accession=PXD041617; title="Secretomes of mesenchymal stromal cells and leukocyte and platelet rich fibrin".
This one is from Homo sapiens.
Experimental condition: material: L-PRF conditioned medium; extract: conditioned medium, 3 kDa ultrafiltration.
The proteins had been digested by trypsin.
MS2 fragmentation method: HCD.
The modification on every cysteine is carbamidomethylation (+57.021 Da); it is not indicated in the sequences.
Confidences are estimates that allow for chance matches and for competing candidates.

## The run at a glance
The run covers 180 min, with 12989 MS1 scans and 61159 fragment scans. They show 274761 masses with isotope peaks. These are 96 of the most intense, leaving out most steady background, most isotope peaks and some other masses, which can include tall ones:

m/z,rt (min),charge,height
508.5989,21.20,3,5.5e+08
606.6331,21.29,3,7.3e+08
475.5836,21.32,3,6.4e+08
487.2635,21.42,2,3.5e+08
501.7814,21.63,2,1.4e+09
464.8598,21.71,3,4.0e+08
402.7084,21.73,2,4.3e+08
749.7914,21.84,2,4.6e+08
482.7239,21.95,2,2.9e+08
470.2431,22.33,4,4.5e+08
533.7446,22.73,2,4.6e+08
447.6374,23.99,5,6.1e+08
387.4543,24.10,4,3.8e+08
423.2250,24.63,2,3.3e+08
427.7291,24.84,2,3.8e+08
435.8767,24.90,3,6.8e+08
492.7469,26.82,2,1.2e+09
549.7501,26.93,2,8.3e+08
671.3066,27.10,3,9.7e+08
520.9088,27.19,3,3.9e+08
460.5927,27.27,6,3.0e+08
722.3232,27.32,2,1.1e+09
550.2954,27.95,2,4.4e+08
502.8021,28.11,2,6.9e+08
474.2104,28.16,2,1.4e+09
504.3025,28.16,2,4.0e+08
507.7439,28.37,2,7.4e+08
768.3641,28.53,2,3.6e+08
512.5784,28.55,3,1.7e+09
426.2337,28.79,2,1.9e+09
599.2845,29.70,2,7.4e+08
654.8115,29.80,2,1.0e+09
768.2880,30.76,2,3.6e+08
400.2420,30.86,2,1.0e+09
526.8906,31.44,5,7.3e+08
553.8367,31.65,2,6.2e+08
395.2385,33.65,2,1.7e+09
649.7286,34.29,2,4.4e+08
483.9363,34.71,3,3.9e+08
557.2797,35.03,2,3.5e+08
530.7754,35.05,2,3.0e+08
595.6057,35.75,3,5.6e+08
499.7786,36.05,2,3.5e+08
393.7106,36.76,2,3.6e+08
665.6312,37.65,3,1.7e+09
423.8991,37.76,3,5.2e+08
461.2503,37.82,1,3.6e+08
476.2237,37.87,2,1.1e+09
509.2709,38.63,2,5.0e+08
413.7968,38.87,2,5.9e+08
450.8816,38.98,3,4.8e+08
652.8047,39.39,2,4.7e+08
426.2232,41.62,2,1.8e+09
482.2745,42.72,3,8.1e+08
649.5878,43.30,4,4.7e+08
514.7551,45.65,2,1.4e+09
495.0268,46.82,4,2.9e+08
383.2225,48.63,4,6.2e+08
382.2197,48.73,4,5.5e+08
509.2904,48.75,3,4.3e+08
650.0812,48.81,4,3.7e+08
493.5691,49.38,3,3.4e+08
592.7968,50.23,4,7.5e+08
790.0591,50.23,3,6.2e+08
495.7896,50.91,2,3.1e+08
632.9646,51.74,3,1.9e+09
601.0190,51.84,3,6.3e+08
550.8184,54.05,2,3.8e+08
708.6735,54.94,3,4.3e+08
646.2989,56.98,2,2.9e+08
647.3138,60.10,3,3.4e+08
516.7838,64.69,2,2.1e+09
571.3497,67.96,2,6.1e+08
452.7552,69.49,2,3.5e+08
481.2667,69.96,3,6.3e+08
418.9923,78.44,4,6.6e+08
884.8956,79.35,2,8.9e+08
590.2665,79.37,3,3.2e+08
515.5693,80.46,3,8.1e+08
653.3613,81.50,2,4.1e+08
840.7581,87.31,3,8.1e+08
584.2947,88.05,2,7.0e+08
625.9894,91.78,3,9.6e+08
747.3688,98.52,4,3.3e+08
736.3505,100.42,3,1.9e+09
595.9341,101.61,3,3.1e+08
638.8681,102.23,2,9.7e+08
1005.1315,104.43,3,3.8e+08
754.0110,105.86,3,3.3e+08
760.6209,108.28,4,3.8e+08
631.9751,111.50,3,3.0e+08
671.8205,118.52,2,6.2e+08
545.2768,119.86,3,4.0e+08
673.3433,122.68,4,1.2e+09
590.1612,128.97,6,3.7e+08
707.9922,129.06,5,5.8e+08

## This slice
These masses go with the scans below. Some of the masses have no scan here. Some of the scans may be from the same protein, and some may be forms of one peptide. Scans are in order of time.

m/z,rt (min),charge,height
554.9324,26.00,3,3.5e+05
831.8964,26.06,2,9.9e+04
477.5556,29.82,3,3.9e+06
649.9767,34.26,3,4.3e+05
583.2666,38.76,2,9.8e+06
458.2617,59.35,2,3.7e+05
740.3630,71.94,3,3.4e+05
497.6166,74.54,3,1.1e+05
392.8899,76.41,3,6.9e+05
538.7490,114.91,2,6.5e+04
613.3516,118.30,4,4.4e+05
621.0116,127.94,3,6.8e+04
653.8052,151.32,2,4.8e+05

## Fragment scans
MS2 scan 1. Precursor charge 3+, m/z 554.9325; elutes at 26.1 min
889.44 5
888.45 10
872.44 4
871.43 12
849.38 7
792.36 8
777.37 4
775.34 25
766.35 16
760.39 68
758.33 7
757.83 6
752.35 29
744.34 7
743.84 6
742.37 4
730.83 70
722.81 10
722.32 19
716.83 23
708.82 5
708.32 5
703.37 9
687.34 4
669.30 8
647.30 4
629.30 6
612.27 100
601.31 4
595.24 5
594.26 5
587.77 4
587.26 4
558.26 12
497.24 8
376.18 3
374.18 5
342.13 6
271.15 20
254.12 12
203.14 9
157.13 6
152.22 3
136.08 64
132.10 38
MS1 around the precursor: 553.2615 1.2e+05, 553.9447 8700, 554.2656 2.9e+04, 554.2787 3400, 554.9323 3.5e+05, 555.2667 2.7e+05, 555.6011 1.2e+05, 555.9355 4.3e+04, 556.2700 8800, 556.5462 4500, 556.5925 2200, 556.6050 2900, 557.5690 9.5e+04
Explained peaks: {"132.10": "y1 +I", "203.14": "y2 +A", "703.37": "y7", "760.39": "y8 +G", "888.45": "y9 +Q", "271.15": "b2 +NR", "497.24": "b4 +PE", "612.27": "b5 +D", "775.34": "b6 +Y", "730.83": "b13++", "766.35": "b14++ +A", "871.43": "y9-NH3", "254.12": "b2-NH3", "594.26": "b5-H2O", "595.24": "b5-NH3", "722.32": "b13-NH3++", "757.83": "b14-NH3++", "342.13": "internal-PED", "136.08": "immonium Y", "758.33": "b14-NH3++ isotope"}
Putative IDs: {"NRPEDYQGGRTGEAI": 0.99}
Protein: Protein disulfide-isomerase A6 (PDIA6, Q15084)

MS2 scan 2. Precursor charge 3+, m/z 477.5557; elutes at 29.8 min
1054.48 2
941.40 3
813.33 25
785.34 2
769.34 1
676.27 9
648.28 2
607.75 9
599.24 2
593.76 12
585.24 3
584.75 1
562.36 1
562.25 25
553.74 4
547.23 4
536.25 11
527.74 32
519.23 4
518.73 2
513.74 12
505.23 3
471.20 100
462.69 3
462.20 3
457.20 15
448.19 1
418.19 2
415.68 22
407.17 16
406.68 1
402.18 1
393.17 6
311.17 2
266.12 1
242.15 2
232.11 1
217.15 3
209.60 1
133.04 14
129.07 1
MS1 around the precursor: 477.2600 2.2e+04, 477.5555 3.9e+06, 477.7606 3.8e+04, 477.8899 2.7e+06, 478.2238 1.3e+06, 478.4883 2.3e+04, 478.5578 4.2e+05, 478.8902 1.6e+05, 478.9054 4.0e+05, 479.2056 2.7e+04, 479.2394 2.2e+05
Explained peaks: {"217.15": "y2 +VV", "418.19": "b3 +RTC", "209.60": "b3++", "547.23": "b4 +E", "676.27": "b5 +E", "813.33": "b6 +H", "407.17": "b6++", "941.40": "b7 +Q", "471.20": "b7++", "1054.48": "b8 +L", "527.74": "b8++", "607.75": "b9++ +C", "462.20": "b7-H2O++", "462.69": "b7-NH3++", "518.73": "b8-H2O++", "519.23": "b8-NH3++", "599.24": "b9-NH3++", "648.28": "b10-H2O++", "785.34": "a6", "242.15": "internal-QL", "266.12": "internal-HQ", "402.18": "internal-QLC", "133.04": "immonium C(cam)"}
Putative IDs: {"RTCEEHQLCVV": 0.99}
Protein: Protein disulfide-isomerase A6 (PDIA6, Q15084)

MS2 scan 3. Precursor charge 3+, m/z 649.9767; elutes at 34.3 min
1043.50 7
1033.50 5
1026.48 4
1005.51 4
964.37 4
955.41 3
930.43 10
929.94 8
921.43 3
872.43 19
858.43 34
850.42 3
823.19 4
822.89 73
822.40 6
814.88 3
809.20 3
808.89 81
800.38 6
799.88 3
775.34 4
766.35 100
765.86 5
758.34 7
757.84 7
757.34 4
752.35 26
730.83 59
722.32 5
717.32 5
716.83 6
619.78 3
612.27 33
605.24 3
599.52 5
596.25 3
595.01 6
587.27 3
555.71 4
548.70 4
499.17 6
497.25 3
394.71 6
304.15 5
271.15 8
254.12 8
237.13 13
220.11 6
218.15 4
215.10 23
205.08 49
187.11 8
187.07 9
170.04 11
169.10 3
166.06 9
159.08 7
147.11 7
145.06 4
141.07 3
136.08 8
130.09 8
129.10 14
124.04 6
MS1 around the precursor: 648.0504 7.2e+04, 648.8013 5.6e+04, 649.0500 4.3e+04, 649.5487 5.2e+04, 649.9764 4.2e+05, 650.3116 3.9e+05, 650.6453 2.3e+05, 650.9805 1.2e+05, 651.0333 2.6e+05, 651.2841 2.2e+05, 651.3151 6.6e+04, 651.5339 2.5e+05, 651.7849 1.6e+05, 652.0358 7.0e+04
Against scan 1, this peptide measures about 285.13 Da heavier. Recurring here: that scan's b2, b4, b5, b6, b13++ and b14++.
Explained peaks: {"205.08": "y2 +DA", "304.15": "y3 +V", "271.15": "b2 +NR", "497.25": "b4 +PE", "612.27": "b5 +D", "775.34": "b6 +Y", "587.27": "b10++", "730.83": "b13++ +TGE", "766.35": "b14++ +A", "822.89": "b15++ +I", "872.43": "b16++ +V", "929.94": "b17++ +D", "187.07": "y2-H2O", "254.12": "b2-NH3", "722.32": "b13-NH3++", "757.34": "b14-H2O++", "757.84": "b14-NH3++", "921.43": "b17-NH3++", "141.07": "internal-TG-H2O", "159.08": "internal-TG", "187.11": "internal-VD-CO", "215.10": "internal-VD", "136.08": "immonium Y", "758.34": "b14-NH3++ isotope", "930.43": "b17++ isotope"}
Putative IDs: {"NRPEDYQGGRTGEAIVDA": 0.99}
Protein: Protein disulfide-isomerase A6 (PDIA6, Q15084)

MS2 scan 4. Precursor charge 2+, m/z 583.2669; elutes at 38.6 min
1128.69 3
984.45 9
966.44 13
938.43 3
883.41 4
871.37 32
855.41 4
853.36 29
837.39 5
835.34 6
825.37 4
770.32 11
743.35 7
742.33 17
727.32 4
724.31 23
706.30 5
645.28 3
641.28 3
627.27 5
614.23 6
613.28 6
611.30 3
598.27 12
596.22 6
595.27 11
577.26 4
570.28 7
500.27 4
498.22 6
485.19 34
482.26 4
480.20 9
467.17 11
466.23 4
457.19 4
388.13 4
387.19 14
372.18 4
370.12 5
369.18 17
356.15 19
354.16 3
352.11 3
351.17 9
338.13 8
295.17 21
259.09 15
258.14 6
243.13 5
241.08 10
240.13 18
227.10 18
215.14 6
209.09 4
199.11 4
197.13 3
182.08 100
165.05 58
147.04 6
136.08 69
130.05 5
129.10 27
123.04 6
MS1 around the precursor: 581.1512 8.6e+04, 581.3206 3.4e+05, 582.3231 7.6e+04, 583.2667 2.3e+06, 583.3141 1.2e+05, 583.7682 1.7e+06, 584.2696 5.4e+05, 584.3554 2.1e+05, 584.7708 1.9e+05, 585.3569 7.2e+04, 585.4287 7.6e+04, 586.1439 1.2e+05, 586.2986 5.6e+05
Explained peaks: {"182.08": "y1 +Y", "295.17": "y2 +L", "258.14": "b2 +EK", "387.19": "b3 +E", "613.28": "b5 +PE", "742.33": "b6 +E", "871.37": "b7 +E", "984.45": "b8 +L", "240.13": "b2-H2O", "369.18": "b3-H2O", "466.23": "b4-H2O", "595.27": "b5-H2O", "724.31": "b6-H2O", "853.36": "b7-H2O", "966.44": "b8-H2O", "199.11": "internal-EP-CO", "209.09": "internal-EP-H2O", "215.14": "internal-EL-CO", "227.10": "internal-EP", "241.08": "internal-EE-H2O", "243.13": "internal-EL", "259.09": "internal-EE", "338.13": "internal-EPE-H2O", "354.16": "internal-EEL-H2O", "356.15": "internal-EPE", "370.12": "internal-EEE-H2O", "372.18": "internal-EEL", "388.13": "internal-EEE", "485.19": "internal-EPEE", "598.27": "internal-PEEEL", "136.08": "immonium Y"}
Putative IDs: {"EKEPEEELY": 0.99}
Protein: Fermitin family homolog 3 (FERMT3, Q86UX7)

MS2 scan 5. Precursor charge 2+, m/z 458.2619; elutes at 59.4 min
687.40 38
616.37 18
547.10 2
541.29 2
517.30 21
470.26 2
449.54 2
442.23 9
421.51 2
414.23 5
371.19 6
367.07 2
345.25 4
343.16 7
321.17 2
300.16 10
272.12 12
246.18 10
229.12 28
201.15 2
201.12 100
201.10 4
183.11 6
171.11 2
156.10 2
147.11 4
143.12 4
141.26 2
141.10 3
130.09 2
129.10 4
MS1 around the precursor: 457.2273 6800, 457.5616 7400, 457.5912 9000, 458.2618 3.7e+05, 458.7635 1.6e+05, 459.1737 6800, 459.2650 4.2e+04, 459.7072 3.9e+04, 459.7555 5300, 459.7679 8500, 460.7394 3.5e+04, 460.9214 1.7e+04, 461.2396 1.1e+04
Explained peaks: {"147.11": "y1 +K", "246.18": "y2 +V", "345.25": "y3 +V", "517.30": "y5 +GD", "616.37": "y6 +V", "687.40": "y7 +A", "229.12": "b2 +DL", "300.16": "b3 +A", "129.10": "y1-H2O", "130.09": "y1-NH3", "201.12": "a2", "143.12": "internal-AV-CO", "171.11": "internal-AV", "272.12": "internal-VGD", "343.16": "internal-AVGD", "371.19": "internal-VGDV"}
Putative IDs: {"DLAVGDVVK": 0.99}
Protein: Fermitin family homolog 3 (FERMT3, Q86UX7)

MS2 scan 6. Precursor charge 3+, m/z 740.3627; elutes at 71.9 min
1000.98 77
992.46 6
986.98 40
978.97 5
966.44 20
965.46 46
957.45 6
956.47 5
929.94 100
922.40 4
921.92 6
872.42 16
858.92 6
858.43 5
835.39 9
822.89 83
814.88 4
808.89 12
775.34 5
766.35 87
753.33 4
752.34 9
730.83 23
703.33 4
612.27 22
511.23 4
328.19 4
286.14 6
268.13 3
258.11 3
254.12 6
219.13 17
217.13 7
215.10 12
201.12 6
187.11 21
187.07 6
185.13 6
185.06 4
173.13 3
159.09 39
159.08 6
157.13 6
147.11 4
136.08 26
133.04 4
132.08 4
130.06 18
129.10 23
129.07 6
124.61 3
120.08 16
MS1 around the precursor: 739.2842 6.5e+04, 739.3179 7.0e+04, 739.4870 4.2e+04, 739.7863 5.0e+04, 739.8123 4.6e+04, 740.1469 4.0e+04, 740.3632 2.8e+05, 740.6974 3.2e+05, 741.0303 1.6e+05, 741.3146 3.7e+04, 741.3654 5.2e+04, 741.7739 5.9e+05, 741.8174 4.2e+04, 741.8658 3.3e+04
Relative to scan 3, this peptide measures about 271.16 Da heavier. Shared peaks include that scan's b5, b6, b13++, b14++, b15++, b16++ and b17++.
Explained peaks: {"219.13": "y2 +LS", "612.27": "b5", "775.34": "b6 +Y", "730.83": "b13++", "766.35": "b14++ +A", "822.89": "b15++ +I", "872.42": "b16++ +V", "929.94": "b17++ +D", "965.46": "b18++ +A", "1000.98": "b19++ +A", "201.12": "y2-H2O", "966.44": "y19-NH3++", "254.12": "b2-NH3", "992.46": "b19-NH3++", "157.13": "internal-AI-CO", "159.08": "internal-TG", "185.13": "internal-AI", "187.07": "internal-GE", "187.11": "internal-VD-CO", "215.10": "internal-VD", "258.11": "internal-GEA", "286.14": "internal-VDA", "328.19": "internal-IVD", "136.08": "immonium Y"}
Putative IDs: {"NRPEDYQGGRTGEAIVDAALS": 0.90}
Protein: Protein disulfide-isomerase A6 (PDIA6, Q15084)

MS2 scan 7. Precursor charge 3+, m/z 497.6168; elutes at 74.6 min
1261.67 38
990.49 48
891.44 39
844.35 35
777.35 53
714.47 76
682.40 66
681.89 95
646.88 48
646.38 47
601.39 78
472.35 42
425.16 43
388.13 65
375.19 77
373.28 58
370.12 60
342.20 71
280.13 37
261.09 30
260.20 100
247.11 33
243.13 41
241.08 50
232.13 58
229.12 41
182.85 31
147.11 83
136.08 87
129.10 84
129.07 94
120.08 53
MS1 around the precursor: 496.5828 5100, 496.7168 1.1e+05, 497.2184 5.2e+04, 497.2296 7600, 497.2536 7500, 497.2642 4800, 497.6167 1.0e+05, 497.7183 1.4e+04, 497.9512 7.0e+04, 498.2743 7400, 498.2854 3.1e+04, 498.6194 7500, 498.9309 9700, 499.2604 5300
Explained peaks: {"147.11": "y1 +K", "260.20": "y2 +L", "373.28": "y3 +L", "472.35": "y4 +V", "601.39": "y5 +E", "714.47": "y6 +L", "646.38": "y11++", "681.89": "y12++ +A", "129.07": "b2 +GA", "777.35": "b8", "129.10": "y1-H2O", "229.12": "internal-EV", "243.13": "internal-LE", "342.20": "internal-LEV", "136.08": "immonium Y", "646.88": "y11++ isotope"}
Putative IDs: {"GAAGRNSYLEVLLK": 0.99}
Protein: Protein disulfide-isomerase A6 (PDIA6, Q15084)

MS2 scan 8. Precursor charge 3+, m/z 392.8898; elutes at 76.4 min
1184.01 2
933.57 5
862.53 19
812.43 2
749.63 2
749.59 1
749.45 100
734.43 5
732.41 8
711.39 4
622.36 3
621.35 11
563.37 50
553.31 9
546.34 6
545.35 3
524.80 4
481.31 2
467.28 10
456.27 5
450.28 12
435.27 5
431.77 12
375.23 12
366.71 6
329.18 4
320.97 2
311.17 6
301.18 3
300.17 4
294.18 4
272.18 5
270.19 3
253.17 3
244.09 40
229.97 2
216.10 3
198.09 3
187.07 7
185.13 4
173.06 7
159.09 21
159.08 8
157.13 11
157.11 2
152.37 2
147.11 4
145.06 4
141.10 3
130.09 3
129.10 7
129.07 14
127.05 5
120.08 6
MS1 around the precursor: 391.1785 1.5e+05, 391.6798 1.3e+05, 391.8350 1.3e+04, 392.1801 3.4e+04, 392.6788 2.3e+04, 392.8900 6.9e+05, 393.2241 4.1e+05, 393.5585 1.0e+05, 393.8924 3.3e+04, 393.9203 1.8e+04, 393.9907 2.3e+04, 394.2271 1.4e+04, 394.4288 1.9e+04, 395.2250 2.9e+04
Explained peaks: {"147.11": "y1 +K", "294.18": "y2 +F", "450.28": "y3 +R", "563.37": "y4 +L", "749.45": "y5 +W", "375.23": "y5++", "862.53": "y6 +L", "431.77": "y6++", "933.57": "y7 +A", "467.28": "y7++", "524.80": "y8++ +D", "553.31": "y9++ +G", "129.07": "b2 +AG", "244.09": "b3 +D", "129.10": "y1-H2O", "130.09": "y1-NH3", "545.35": "y4-H2O", "546.34": "y4-NH3", "732.41": "y5-NH3", "366.71": "y5-NH3++", "216.10": "a3", "145.06": "internal-GD-CO", "157.13": "internal-AL-CO", "159.08": "internal-DA-CO", "173.06": "internal-GD", "185.13": "internal-AL", "187.07": "internal-DA", "270.19": "internal-LR", "456.27": "internal-WLR", "120.08": "immonium F", "159.09": "immonium W"}
Putative IDs: {"AGDALWLRFK": 0.99}
Protein: Fermitin family homolog 3 (FERMT3, Q86UX7)

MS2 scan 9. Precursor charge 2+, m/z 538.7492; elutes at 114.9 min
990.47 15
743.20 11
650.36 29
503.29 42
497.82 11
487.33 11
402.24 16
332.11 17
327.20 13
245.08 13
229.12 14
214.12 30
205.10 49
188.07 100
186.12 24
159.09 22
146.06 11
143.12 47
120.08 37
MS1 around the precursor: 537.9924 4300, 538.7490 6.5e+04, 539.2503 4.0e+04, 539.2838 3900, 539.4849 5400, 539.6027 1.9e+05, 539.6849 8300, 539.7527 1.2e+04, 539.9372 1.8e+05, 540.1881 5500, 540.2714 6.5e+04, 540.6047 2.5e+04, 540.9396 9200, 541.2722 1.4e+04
Explained peaks: {"205.10": "y1 +W", "214.12": "b2 +NV", "327.20": "b3 +L", "186.12": "a2", "332.11": "internal-DSE", "159.09": "immonium W"}
Putative IDs: {"NVLDSEDVW": 0.70}
Protein: Protein disulfide-isomerase A6 (PDIA6, Q15084), if the peptide is right

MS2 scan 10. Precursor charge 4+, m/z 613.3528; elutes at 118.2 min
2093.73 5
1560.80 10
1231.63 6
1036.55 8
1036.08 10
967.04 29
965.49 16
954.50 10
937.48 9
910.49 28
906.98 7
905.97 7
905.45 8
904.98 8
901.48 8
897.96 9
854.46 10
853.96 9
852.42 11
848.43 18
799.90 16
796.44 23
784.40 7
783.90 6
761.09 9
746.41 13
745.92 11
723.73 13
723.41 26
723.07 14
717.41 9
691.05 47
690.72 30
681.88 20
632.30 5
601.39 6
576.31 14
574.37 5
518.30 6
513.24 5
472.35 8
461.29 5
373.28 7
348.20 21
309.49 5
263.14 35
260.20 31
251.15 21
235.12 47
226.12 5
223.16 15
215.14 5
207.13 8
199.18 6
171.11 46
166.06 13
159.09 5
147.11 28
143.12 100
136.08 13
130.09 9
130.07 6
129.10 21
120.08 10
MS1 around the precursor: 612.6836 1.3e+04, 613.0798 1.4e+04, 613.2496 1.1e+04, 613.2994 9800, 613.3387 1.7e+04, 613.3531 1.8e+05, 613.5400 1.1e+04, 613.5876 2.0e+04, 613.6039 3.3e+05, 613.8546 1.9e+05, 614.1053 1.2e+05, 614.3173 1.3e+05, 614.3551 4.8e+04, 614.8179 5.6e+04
Against scan 7, the neutral mass is about 959.55 Da heavier. Shared peaks include that scan's y1, y2, y3, y4, y5 and y12++.
Explained peaks: {"147.11": "y1 +K", "260.20": "y2 +L", "373.28": "y3 +L", "472.35": "y4 +V", "601.39": "y5 +E", "681.88": "y12++", "717.41": "y13++ +A", "745.92": "y14++ +G", "796.44": "y15++ +T", "853.96": "y16++ +D", "910.49": "y17++ +L", "967.04": "y18++ +I", "690.72": "y19+++ +H", "723.07": "y20+++ +P", "171.11": "b2 +AV", "518.30": "b5 +LPH", "129.10": "y1-H2O", "130.09": "y1-NH3", "901.48": "y17-H2O++", "143.12": "a2", "207.13": "internal-PH-CO", "223.16": "internal-HI-CO", "235.12": "internal-PH", "251.15": "internal-HI", "348.20": "internal-LPH", "576.31": "internal-PHILD", "136.08": "immonium Y", "691.05": "y19+++ isotope", "723.41": "y20+++ isotope", "854.46": "y16++ isotope"}
Putative IDs: {"AVLPHILDTGAAGRNSYLEVLLK": 0.99}
Protein: Protein disulfide-isomerase A6 (PDIA6, Q15084)

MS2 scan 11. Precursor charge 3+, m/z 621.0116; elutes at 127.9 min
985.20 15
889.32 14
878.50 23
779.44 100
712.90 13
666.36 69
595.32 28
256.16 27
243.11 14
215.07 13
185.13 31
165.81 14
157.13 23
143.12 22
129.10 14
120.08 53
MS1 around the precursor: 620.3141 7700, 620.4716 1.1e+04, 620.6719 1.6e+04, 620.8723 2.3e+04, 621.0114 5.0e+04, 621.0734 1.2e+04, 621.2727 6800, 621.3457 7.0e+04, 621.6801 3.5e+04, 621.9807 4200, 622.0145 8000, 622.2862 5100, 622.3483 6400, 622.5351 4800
Explained peaks: {"595.32": "y5", "666.36": "y6 +A", "779.44": "y7 +L", "878.50": "y8 +V", "185.13": "b2 +LA", "256.16": "b3 +A", "157.13": "a2", "243.11": "internal-NQ"}
Putative IDs: {"LAAVDATVNQVLASRYGI": 0.90}
Protein: Protein disulfide-isomerase A6 (PDIA6, Q15084)

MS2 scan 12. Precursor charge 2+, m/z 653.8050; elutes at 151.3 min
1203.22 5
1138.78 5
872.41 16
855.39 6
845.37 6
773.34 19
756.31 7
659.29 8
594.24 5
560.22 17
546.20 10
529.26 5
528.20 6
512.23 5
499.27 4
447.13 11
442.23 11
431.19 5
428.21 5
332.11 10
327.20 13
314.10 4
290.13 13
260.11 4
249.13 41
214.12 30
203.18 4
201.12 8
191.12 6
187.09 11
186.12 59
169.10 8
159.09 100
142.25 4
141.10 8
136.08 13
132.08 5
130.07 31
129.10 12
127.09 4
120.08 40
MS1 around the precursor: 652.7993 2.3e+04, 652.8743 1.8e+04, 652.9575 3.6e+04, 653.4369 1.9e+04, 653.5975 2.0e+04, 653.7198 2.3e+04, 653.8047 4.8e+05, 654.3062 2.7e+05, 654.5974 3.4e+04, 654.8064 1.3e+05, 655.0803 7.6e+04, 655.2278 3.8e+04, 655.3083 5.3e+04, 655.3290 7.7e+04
Explained peaks: {"249.13": "y2 +MV", "214.12": "b2 +NV", "327.20": "b3 +L", "442.23": "b4 +D", "529.26": "b5 +S", "773.34": "b7 +ED", "872.41": "b8 +V", "512.23": "b5-NH3", "756.31": "b7-NH3", "186.12": "a2", "314.10": "internal-DSE-H2O", "332.11": "internal-DSE", "447.13": "internal-DSED", "159.09": "immonium W"}
Putative IDs: {"NVLDSEDVWMV": 0.99}
Protein: Protein disulfide-isomerase A6 (PDIA6, Q15084)

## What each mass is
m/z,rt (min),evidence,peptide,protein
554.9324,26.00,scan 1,NRPEDYQGGRTGEAI,PDIA6
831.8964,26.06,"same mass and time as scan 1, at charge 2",NRPEDYQGGRTGEAI,PDIA6
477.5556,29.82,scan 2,RTCEEHQLCVV,PDIA6
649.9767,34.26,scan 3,NRPEDYQGGRTGEAIVDA,PDIA6
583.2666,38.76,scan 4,EKEPEEELY,FERMT3
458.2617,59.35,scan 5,DLAVGDVVK,FERMT3
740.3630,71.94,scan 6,NRPEDYQGGRTGEAIVDAALS,PDIA6
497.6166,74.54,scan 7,GAAGRNSYLEVLLK,PDIA6
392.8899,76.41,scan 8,AGDALWLRFK,FERMT3
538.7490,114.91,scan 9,NVLDSEDVW (uncertain),"PDIA6, if the peptide is right"
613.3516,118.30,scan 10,AVLPHILDTGAAGRNSYLEVLLK,PDIA6
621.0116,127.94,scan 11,LAAVDATVNQVLASRYGI,PDIA6
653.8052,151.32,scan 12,NVLDSEDVWMV,PDIA6

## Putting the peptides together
- Scans 1, 2, 3, 6, 7, 10, 11 and 12: 8 peptides of Protein disulfide-isomerase A6 (PDIA6, Q15084). These scans cover residues 109-129, 173-183, 217-234 and 289-322 of its 440 residues. Scan 9 may belong here too.
- Scans 4, 5 and 8: 3 peptides of Fermitin family homolog 3 (FERMT3, Q86UX7). These scans cover residues 154-162, 243-252 and 582-590 of its 667 residues.